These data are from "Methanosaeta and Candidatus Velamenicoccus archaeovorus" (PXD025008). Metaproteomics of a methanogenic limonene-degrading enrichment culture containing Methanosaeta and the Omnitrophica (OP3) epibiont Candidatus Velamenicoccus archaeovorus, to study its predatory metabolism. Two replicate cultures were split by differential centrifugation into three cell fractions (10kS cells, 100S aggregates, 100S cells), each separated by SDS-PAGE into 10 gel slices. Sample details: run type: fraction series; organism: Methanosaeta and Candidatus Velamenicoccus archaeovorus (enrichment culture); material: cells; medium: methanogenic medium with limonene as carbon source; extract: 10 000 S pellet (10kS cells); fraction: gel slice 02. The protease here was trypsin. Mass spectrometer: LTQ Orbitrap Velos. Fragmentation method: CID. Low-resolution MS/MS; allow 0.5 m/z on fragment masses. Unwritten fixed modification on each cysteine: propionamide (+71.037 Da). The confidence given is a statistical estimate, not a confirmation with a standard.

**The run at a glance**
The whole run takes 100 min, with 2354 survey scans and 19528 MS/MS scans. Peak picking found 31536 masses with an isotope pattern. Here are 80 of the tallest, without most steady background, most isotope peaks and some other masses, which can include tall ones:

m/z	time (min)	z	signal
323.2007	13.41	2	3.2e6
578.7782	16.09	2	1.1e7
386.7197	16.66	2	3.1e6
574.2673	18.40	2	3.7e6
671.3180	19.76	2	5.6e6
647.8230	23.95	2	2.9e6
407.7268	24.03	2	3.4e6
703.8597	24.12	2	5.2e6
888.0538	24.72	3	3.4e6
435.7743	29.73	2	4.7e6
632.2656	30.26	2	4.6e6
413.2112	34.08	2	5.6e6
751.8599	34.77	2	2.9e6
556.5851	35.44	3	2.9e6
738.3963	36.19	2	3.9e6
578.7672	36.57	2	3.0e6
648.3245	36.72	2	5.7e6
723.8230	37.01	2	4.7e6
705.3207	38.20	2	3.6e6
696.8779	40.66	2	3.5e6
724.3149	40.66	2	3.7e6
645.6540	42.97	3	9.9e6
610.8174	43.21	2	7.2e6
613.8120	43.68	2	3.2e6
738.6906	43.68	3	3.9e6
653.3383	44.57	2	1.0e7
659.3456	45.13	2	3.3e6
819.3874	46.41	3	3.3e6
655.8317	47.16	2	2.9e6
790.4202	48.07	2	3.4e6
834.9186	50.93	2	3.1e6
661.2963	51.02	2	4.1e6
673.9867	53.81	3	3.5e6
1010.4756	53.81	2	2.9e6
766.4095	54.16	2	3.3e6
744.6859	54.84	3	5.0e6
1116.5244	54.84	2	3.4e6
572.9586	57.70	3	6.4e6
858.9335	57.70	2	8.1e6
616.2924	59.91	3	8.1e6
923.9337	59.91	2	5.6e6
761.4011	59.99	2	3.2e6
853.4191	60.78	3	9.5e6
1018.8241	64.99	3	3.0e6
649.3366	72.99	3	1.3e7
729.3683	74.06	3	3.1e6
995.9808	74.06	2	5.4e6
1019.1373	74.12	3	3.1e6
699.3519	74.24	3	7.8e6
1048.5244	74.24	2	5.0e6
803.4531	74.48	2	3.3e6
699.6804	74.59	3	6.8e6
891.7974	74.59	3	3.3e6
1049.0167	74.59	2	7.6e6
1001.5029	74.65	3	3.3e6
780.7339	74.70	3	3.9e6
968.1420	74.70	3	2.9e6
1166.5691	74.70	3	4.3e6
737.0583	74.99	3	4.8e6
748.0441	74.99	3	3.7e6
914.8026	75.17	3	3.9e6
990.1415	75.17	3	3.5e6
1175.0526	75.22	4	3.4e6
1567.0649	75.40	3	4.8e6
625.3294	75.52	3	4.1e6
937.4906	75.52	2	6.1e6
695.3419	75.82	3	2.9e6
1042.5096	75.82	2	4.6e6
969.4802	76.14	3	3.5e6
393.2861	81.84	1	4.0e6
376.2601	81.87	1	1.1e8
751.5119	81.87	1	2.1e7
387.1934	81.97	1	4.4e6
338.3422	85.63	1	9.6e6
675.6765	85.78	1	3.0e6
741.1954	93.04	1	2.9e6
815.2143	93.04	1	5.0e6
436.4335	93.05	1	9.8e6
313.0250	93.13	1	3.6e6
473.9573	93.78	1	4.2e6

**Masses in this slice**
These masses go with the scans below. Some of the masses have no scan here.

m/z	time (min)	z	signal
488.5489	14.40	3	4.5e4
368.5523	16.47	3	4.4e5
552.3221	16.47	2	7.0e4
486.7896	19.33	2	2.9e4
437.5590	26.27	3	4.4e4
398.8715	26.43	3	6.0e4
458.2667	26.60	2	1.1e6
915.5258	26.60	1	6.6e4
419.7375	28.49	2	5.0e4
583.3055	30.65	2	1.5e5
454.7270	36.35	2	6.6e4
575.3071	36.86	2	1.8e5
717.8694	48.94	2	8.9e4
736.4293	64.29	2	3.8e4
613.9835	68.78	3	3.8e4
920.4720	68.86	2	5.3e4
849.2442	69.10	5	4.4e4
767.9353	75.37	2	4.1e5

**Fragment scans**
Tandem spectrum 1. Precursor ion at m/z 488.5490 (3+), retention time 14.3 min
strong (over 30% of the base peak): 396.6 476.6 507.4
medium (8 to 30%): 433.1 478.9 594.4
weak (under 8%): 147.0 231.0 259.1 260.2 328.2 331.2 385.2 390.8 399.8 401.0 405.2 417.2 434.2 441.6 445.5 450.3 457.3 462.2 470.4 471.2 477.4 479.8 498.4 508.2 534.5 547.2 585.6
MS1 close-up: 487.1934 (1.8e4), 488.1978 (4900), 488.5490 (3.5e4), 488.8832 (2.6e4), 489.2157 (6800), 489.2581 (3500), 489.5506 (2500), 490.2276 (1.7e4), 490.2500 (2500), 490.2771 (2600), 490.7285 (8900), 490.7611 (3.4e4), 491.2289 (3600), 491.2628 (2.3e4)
Interpretation: EFCGGTHAQETGR
Confidence: 99%
Could also be: none found
Peak annotations: 396.6: y(11)+++, 399.8: y(7)++, 433.1: b(3)-H2O, 434.2: b(3)-H2O 13C, 450.3: y(8)++, 462.2: y(4), 478.9: y(9)++, 498.4: y(10)-H2O++, 507.4: y(10)++, 594.4: y(11)++

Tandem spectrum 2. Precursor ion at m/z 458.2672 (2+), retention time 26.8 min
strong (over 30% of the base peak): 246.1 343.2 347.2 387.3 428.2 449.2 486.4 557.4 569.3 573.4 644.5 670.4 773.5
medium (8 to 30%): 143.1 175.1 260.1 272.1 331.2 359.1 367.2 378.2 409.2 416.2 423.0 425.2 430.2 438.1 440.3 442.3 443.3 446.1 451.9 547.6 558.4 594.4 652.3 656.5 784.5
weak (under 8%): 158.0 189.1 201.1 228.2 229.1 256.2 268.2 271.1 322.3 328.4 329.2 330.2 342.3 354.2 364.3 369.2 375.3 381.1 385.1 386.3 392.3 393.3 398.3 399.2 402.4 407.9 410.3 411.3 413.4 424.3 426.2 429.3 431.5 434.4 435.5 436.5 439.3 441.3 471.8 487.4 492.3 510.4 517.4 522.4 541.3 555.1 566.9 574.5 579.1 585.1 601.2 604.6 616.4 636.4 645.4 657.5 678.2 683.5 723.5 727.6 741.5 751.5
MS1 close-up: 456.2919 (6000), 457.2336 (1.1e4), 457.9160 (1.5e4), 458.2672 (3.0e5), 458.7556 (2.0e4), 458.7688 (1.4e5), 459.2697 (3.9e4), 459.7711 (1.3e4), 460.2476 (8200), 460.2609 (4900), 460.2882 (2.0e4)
Interpretation: AAEAILTAR
Confidence: 99%
Could also be: none found
Peak annotations: 143.1: b(2), 175.1: y(1), 228.2: y(2)-H2O, 229.1: y(2)-NH3, 246.1: y(2), 272.1: b(3), 329.2: y(3)-H2O, 330.2: y(3)-NH3, 343.2: b(4), 347.2: y(3), 387.3: y(7)++, 423.0: y(8)++, 449.2: parent-H2O++, 569.3: b(6), 573.4: y(5), 574.5: y(5) 13C, 644.5: y(6), 645.4: y(6) 13C, 652.3: b(7)-H2O, 670.4: b(7), 741.5: b(8), 773.5: y(7)

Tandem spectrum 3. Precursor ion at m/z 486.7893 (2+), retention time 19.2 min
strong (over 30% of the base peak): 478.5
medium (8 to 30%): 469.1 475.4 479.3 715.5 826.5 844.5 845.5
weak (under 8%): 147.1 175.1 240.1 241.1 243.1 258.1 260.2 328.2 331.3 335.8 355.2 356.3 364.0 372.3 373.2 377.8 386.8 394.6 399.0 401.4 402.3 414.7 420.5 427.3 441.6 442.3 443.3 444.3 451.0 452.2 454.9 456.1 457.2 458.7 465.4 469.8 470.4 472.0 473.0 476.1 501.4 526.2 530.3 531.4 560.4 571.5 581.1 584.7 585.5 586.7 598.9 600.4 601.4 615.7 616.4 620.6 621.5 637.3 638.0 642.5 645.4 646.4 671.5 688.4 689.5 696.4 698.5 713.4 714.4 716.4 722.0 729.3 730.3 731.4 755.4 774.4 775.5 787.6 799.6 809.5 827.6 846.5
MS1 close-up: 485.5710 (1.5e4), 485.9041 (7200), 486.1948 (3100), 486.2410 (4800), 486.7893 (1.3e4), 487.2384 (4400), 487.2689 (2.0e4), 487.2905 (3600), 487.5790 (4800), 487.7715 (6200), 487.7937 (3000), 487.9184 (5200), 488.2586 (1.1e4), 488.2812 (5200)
Interpretation: KEDVVAAIK
Confidence: 99%
Could also be: none found
Peak annotations: 240.1: b(2)-H2O, 373.2: b(3), 402.3: y(4), 444.3: a(4), 501.4: y(5), 600.4: y(6), 601.4: y(6) 13C, 696.4: b(7)-NH3, 713.4: b(7), 714.4: b(7) 13C, 715.5: y(7), 716.4: y(7) 13C, 826.5: b(8), 827.6: b(8) 13C, 844.5: y(8)

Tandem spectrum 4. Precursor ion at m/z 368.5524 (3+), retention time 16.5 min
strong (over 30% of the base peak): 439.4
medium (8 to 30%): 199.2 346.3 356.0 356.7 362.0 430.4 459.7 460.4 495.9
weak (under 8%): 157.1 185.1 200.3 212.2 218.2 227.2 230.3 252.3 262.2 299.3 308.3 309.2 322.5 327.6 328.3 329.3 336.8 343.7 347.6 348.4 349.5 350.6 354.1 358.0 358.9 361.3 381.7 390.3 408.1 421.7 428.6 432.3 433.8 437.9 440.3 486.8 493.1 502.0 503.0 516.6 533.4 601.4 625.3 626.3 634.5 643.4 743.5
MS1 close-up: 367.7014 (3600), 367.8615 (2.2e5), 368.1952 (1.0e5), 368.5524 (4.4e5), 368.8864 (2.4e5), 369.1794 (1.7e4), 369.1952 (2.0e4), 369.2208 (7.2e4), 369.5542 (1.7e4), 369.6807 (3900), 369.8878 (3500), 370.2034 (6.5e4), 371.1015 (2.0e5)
Interpretation: LIDKTTAVSR
Confidence: 99%
Could also be: none found
Peak annotations: 199.2: a(2), 227.2: b(2), 262.2: y(2), 336.8: b(6)++, 361.3: y(3), 421.7: b(8)++, 430.4: y(8)-H2O++, 432.3: y(4), 439.4: y(8)++, 495.9: y(9)++

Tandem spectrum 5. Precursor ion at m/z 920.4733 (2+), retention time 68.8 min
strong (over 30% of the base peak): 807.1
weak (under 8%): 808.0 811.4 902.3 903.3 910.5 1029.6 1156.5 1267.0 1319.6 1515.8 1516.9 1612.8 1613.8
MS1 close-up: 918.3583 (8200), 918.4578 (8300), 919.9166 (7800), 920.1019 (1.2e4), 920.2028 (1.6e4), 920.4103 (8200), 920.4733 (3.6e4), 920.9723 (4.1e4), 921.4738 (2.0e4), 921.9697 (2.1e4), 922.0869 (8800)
Interpretation: NLPPVYFVVSYDMPAK
Confidence: 90%
Could also be: none found
Peak annotations: 807.1: y(14)++, 811.4: y(7), 1029.6: b(9), 1156.5: y(10), 1612.8: y(14), 1613.8: y(14) 13C

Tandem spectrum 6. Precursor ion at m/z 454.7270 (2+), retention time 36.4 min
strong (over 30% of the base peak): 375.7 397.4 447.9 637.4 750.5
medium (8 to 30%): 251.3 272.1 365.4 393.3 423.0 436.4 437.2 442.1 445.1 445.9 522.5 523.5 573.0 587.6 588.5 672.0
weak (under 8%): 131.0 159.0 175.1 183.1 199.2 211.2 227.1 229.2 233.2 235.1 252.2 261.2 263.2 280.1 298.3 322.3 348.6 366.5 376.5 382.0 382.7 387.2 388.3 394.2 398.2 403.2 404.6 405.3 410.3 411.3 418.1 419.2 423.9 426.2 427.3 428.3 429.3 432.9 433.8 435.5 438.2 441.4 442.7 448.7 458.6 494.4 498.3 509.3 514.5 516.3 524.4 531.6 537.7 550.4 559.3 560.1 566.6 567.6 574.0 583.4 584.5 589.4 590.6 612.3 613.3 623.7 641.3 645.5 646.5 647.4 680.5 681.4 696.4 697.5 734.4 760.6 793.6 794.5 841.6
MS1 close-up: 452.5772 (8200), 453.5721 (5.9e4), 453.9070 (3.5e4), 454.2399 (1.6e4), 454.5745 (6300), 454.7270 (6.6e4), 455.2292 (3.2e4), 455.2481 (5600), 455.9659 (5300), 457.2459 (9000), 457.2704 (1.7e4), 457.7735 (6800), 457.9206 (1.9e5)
Interpretation: SAIDEAFR
Confidence: 99%
Could also be: none found
Peak annotations: 131.0: a(2), 159.0: b(2), 175.1: y(1), 272.1: b(3), 322.3: y(2), 375.7: y(6)++, 387.2: b(4), 388.3: b(4) 13C, 393.3: y(3), 394.2: y(3) 13C, 498.3: b(5)-H2O, 516.3: b(5), 522.5: y(4), 637.4: y(5), 734.4: b(7), 750.5: y(6)

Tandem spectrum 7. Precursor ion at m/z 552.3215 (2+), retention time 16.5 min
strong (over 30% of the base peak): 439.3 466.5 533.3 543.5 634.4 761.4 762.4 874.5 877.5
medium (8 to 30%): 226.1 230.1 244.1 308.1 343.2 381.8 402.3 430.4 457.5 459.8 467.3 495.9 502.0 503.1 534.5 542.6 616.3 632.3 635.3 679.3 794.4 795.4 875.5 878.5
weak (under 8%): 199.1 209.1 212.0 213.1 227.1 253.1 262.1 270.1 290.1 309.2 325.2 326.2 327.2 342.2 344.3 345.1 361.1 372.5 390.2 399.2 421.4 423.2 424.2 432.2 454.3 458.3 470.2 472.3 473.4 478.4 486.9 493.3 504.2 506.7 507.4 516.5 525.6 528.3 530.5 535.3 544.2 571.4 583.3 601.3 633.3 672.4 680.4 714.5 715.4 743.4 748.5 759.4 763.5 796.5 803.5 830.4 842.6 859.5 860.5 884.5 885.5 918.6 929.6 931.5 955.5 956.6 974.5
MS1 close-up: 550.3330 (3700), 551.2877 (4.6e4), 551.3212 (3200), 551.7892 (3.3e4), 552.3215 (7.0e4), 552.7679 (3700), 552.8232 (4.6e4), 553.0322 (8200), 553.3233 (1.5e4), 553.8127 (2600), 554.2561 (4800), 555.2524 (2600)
Same neutral mass as scan 4, at another charge and at about the same time. Shared peaks include that scan's y(2), y(3), y(4), y(8)++ and y(9)++.
Interpretation: LIDKTTAVSR
Confidence: 90%
Could also be: none found
Peak annotations: 199.1: a(2), 209.1: b(2)-H2O, 244.1: y(2)-H2O, 262.1: y(2), 342.2: b(3), 343.2: y(3)-H2O, 361.1: y(3), 381.8: y(7)++, 430.4: y(8)-H2O++, 432.2: y(4), 439.3: y(8)++, 470.2: b(4), 495.9: y(9)++, 533.3: y(5), 543.5: parent-H2O++, 571.4: b(5), 616.3: y(6)-H2O, 634.4: y(6), 635.3: y(6) 13C, 672.4: b(6), 743.4: b(7), 762.4: y(7), 763.5: y(7) 13C, 842.6: b(8), 859.5: y(8)-H2O, 860.5: y(8)-NH3, 877.5: y(8), 878.5: y(8) 13C, 929.6: b(9)

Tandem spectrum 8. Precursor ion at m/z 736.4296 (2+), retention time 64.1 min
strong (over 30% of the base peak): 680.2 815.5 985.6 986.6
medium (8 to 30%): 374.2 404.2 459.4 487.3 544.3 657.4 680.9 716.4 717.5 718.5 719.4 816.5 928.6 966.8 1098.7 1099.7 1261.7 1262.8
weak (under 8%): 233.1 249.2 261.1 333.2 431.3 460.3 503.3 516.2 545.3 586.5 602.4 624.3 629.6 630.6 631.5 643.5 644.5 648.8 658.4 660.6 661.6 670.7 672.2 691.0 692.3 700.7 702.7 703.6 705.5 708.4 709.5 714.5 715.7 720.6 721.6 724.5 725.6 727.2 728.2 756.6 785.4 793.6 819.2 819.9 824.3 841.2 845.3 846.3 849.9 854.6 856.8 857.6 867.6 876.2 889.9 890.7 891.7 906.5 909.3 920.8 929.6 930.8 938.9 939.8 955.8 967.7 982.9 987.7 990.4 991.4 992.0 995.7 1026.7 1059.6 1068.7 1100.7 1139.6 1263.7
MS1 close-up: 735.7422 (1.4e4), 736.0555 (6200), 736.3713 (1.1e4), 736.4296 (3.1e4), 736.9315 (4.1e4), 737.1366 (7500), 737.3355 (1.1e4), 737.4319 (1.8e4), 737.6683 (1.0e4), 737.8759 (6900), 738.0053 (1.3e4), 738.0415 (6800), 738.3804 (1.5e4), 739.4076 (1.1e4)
Interpretation: IPYIGLVNVVAGEK
Confidence: 99%
Could also be: none found
Peak annotations: 333.2: y(3), 374.2: b(3), 404.2: y(4), 459.4: a(4), 487.3: b(4), 503.3: y(5), 544.3: b(5), 545.3: b(5) 13C, 602.4: y(6), 657.4: b(6), 658.4: b(6) 13C, 680.2: y(13)++, 716.4: y(7), 717.5: y(7) 13C, 756.6: b(7), 815.5: y(8), 816.5: y(8) 13C, 928.6: y(9), 929.6: y(9) 13C, 985.6: y(10), 986.6: y(10) 13C, 1068.7: b(10), 1098.7: y(11), 1099.7: y(11) 13C, 1139.6: b(11), 1261.7: y(12), 1262.8: y(12) 13C

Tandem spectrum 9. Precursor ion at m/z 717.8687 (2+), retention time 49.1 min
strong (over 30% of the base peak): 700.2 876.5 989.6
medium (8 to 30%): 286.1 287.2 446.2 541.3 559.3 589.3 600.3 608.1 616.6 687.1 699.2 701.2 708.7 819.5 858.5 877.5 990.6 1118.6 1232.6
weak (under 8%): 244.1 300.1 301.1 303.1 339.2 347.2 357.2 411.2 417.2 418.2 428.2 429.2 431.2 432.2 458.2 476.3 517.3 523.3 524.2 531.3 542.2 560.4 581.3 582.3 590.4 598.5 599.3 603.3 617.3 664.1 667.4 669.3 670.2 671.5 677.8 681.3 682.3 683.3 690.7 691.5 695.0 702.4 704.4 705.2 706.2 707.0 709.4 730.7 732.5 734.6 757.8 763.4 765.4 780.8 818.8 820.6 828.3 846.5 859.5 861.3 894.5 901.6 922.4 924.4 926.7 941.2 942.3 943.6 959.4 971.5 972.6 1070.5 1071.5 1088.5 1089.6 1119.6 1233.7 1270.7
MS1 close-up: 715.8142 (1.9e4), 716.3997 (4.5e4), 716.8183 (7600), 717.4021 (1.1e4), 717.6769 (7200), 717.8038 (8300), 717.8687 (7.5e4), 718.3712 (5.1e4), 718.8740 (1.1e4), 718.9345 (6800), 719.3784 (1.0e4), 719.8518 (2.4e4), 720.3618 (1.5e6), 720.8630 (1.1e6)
Interpretation: TTNELGTELESLK
Confidence: 99%
Could also be: none found
Peak annotations: 300.1: b(3)-NH3, 347.2: y(3), 418.2: a(4), 428.2: b(4)-H2O, 446.2: b(4), 458.2: y(4)-H2O, 476.3: y(4), 531.3: a(5), 541.3: b(5)-H2O, 559.3: b(5), 560.4: b(5) 13C, 589.3: y(5), 590.4: y(5) 13C, 599.3: b(6)-NH3, 608.1: y(11)-H2O++, 699.2: b(7)-H2O, 708.7: parent-H2O++, 819.5: y(7), 820.6: y(7) 13C, 828.3: b(8)-H2O, 846.5: b(8), 858.5: y(8)-H2O, 876.5: y(8), 877.5: y(8) 13C, 959.4: b(9), 971.5: y(9)-H2O, 972.6: y(9)-H2O 13C, 989.6: y(9), 990.6: y(9) 13C, 1070.5: b(10)-H2O, 1088.5: b(10), 1089.6: b(10) 13C, 1118.6: y(10), 1119.6: y(10) 13C, 1232.6: y(11), 1233.7: y(11) 13C, 1270.7: b(12)-H2O

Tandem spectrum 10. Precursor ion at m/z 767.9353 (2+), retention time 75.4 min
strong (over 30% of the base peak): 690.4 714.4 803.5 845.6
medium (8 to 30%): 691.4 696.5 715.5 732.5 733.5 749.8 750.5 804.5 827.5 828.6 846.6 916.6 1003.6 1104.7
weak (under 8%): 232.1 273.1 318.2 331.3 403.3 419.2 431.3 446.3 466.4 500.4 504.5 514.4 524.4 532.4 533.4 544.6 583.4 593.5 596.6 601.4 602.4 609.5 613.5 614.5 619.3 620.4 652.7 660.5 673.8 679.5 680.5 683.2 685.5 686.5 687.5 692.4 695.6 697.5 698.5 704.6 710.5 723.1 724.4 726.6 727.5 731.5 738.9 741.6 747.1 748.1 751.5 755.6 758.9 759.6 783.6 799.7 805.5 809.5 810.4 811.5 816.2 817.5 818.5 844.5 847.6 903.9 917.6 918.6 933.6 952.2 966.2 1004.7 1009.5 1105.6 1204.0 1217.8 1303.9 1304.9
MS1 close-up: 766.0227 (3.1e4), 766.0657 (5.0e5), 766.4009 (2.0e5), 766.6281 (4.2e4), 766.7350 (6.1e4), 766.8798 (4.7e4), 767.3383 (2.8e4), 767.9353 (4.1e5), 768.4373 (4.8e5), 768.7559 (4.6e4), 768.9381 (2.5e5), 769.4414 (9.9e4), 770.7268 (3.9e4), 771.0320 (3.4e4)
Interpretation: GLFITSIIPFDVGR
Confidence: 99%
Could also be: none found
Peak annotations: 318.2: b(3), 431.3: b(4), 532.4: b(5), 533.4: b(5) 13C, 601.4: b(6)-H2O, 602.4: b(6)-H2O 13C, 619.3: b(6), 620.4: b(6) 13C, 683.2: y(12)++, 690.4: y(6), 691.4: y(6) 13C, 704.6: a(7), 714.4: b(7)-H2O, 715.5: b(7)-H2O 13C, 732.5: b(7), 733.5: b(7) 13C, 758.9: parent-H2O++, 803.5: y(7), 804.5: y(7) 13C, 817.5: a(8), 827.5: b(8)-H2O, 828.6: b(8)-H2O 13C, 845.6: b(8), 846.6: b(8) 13C, 916.6: y(8), 917.6: y(8) 13C, 1003.6: y(9), 1004.7: y(9) 13C, 1104.7: y(10), 1105.6: y(10) 13C, 1217.8: y(11), 1303.9: b(12), 1304.9: b(12) 13C

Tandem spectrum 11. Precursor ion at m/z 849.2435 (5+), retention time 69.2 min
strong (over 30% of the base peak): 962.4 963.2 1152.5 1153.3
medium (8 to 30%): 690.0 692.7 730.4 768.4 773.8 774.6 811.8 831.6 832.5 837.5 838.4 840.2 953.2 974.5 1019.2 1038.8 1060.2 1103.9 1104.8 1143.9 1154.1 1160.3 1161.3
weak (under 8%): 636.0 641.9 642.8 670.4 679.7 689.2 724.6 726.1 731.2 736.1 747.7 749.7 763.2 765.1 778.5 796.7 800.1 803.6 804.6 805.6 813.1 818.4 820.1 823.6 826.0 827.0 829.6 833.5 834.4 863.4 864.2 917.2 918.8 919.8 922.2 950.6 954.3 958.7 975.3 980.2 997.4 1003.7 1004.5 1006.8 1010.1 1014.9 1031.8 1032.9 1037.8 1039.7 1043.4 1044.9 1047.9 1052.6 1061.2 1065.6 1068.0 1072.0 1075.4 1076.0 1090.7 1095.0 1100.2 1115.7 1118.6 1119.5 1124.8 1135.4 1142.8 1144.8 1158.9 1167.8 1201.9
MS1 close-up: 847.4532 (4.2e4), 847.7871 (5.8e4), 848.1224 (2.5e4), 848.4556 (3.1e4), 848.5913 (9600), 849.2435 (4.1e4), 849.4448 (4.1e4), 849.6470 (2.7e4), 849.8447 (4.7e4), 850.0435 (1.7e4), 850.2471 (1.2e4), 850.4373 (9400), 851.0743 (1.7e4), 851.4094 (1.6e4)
Interpretation: no peptide assigned

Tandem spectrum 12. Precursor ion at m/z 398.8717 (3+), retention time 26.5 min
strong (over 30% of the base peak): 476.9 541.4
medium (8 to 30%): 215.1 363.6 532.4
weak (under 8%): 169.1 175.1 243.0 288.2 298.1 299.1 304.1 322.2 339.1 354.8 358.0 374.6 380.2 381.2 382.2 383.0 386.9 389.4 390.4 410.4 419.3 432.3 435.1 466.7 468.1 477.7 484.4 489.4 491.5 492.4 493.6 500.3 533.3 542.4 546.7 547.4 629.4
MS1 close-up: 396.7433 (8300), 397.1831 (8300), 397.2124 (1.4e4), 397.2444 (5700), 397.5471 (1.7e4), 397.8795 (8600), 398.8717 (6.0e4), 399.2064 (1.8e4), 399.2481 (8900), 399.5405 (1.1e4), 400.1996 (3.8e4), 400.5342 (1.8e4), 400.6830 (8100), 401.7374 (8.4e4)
Interpretation: IEDEYLKER
Confidence: 99%
Could also be: none found
Peak annotations: 215.1: a(2), 243.0: b(2), 354.8: y(5)++, 419.3: y(6)++, 476.9: y(7)++, 532.4: y(8)-H2O++, 541.4: y(8)++

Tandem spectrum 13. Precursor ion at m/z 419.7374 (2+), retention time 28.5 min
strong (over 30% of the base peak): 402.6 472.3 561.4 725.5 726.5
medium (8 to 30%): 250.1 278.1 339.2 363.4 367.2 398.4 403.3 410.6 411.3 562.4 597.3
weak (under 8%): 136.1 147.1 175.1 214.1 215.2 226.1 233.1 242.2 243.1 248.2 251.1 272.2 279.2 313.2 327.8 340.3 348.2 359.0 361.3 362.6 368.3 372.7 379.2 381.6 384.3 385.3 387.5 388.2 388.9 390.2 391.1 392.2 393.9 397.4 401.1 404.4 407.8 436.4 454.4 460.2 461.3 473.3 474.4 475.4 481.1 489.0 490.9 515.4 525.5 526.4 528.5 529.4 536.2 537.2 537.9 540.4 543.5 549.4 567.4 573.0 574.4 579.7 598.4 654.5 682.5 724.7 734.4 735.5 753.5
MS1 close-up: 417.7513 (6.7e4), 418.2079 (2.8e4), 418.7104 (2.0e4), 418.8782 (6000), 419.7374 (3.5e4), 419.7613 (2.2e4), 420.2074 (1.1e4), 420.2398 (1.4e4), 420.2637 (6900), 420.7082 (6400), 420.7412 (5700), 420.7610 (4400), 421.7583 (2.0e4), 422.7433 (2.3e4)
Interpretation: NYSILTK
Confidence: 90%
Could also be: none found
Peak annotations: 248.2: y(2), 250.1: a(2), 278.1: b(2), 361.3: y(3), 410.6: parent-H2O++, 561.4: y(5), 562.4: y(5) 13C

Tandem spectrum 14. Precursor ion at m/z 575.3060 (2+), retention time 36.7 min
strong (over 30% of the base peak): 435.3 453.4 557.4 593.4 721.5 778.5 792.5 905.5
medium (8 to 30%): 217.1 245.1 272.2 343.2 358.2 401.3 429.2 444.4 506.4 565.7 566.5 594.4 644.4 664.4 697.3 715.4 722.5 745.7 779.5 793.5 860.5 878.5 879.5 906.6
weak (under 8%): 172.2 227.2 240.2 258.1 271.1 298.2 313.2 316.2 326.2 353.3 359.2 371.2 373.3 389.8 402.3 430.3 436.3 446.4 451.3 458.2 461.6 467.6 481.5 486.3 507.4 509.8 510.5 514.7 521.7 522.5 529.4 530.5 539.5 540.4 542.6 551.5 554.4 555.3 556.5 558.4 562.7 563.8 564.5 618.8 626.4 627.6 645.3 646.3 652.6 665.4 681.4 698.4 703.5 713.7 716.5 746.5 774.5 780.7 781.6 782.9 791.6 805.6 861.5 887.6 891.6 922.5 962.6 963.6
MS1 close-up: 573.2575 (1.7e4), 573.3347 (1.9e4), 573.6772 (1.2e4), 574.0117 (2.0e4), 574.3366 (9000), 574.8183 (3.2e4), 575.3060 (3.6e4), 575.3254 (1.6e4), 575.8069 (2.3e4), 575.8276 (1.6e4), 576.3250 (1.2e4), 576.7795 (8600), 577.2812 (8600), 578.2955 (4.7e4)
Interpretation: MILAGASAYPR
Confidence: 99%
Could also be: none found
Peak annotations: 217.1: a(2), 227.2: b(2)-H2O, 245.1: b(2), 272.2: y(2), 358.2: b(3), 359.2: b(3) 13C, 401.3: a(4), 429.2: b(4), 430.3: b(4) 13C, 435.3: y(3), 436.3: y(3) 13C, 444.4: y(9)-H2O++, 453.4: y(9)++, 486.3: b(5), 506.4: y(4), 507.4: y(4) 13C, 557.4: b(6), 558.4: b(6) 13C, 566.5: parent-H2O++, 593.4: y(5), 594.4: y(5) 13C, 626.4: b(7)-H2O, 644.4: b(7), 645.3: b(7) 13C, 664.4: y(6), 665.4: y(6) 13C, 697.3: b(8)-H2O, 698.4: b(8)-H2O 13C, 703.5: y(7)-H2O, 715.4: b(8), 716.5: b(8) 13C, 721.5: y(7), 722.5: y(7) 13C, 774.5: y(8)-H2O, 792.5: y(8), 793.5: y(8) 13C, 860.5: b(9)-H2O, 861.5: b(9)-H2O 13C, 878.5: b(9), 879.5: b(9) 13C, 887.6: y(9)-H2O, 905.5: y(9), 906.6: y(9) 13C

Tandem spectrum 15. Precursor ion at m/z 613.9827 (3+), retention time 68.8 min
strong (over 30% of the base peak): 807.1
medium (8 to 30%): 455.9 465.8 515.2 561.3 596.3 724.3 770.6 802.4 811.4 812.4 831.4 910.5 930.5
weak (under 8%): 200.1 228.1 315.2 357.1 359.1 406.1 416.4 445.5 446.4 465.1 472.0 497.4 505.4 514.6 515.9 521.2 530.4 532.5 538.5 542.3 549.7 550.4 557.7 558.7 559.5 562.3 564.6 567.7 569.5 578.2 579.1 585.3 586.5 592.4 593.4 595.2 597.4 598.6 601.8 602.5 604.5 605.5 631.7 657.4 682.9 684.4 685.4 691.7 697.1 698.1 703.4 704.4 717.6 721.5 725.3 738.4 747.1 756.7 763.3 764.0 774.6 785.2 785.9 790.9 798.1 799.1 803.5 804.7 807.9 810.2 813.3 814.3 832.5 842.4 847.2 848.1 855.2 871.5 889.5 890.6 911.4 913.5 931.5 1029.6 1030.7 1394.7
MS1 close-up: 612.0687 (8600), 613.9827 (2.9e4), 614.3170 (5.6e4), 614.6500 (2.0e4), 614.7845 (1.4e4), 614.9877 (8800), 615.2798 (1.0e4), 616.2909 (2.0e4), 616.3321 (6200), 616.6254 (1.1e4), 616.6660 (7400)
Same neutral mass as scan 5, in a different charge state and at about the same time. Recurring here: that scan's b(9), y(7) and y(14)++.
Interpretation: NLPPVYFVVSYDMPAK
Confidence: 99%
Could also be: none found
Peak annotations: 228.1: b(2), 315.2: y(3), 446.4: y(4), 455.9: y(8)++, 465.8: b(8)++, 505.4: y(9)++, 515.2: b(9)++, 521.2: b(5), 561.3: y(5), 562.3: y(5) 13C, 684.4: b(6), 685.4: b(6) 13C, 724.3: y(6), 725.3: y(6) 13C, 807.1: y(14)++, 811.4: y(7), 812.4: y(7) 13C, 831.4: b(7), 832.5: b(7) 13C, 910.5: y(8), 911.4: y(8) 13C, 930.5: b(8), 931.5: b(8) 13C, 1029.6: b(9), 1030.7: b(9) 13C, 1394.7: b(12)

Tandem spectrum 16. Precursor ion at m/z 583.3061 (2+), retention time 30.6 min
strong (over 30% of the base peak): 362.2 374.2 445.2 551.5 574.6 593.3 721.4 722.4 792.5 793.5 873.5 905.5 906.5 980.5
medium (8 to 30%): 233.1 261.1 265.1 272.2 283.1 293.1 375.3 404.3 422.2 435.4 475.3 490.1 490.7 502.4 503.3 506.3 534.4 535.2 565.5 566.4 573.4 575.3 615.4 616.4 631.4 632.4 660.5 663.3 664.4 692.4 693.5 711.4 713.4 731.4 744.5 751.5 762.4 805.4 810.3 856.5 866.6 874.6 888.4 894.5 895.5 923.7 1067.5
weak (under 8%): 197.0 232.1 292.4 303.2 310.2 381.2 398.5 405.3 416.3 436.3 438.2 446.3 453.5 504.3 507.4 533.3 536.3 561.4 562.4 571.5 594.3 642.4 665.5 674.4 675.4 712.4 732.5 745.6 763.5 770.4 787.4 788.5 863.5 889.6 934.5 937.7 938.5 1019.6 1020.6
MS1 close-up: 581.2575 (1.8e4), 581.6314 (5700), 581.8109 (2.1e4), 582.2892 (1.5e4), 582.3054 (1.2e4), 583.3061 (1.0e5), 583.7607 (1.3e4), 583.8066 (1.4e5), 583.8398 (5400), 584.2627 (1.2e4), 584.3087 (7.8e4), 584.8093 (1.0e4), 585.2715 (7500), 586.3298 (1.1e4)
Compared with scan 14, this peptide measures about 16.00 Da heavier. The peaks in common include that scan's y(2), y(3), y(4), y(5), y(6), y(7), y(8) and y(9). Shifted by that mass: that scan's b(2) to 261.1, b(3) to 374.2, b(4) to 445.2, b(5) to 502.4, b(6) to 573.4.
Interpretation: M[Oxidation]ILAGASAYPR
Confidence: 99%
Could also be: none found
Peak annotations: 233.1: a(2), 261.1: b(2), 272.2: y(2), 374.2: b(3), 375.3: b(3) 13C, 435.4: y(3), 436.3: y(3) 13C, 445.2: b(4), 446.3: b(4) 13C, 502.4: b(5), 506.3: y(4), 507.4: y(4) 13C, 573.4: b(6), 574.6: parent-H2O++, 593.3: y(5), 594.3: y(5) 13C, 642.4: b(7)-H2O, 660.5: b(7), 664.4: y(6), 665.5: y(6) 13C, 713.4: b(8)-H2O, 721.4: y(7), 722.4: y(7) 13C, 731.4: b(8), 732.5: b(8) 13C, 792.5: y(8), 793.5: y(8) 13C, 894.5: b(9), 895.5: b(9) 13C, 905.5: y(9), 906.5: y(9) 13C

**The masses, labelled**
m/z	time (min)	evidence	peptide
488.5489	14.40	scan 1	EFCGGTHAQETGR
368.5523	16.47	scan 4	LIDKTTAVSR
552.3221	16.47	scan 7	LIDKTTAVSR
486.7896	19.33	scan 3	KEDVVAAIK
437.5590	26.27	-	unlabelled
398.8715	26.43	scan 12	IEDEYLKER
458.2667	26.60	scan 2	AAEAILTAR
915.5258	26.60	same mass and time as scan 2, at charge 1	AAEAILTAR
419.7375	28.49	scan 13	NYSILTK
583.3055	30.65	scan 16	M[Oxidation]ILAGASAYPR
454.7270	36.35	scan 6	SAIDEAFR
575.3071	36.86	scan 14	MILAGASAYPR
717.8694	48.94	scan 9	TTNELGTELESLK
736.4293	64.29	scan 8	IPYIGLVNVVAGEK
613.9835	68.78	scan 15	NLPPVYFVVSYDMPAK
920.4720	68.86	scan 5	NLPPVYFVVSYDMPAK
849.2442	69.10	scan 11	unlabelled
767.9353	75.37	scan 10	GLFITSIIPFDVGR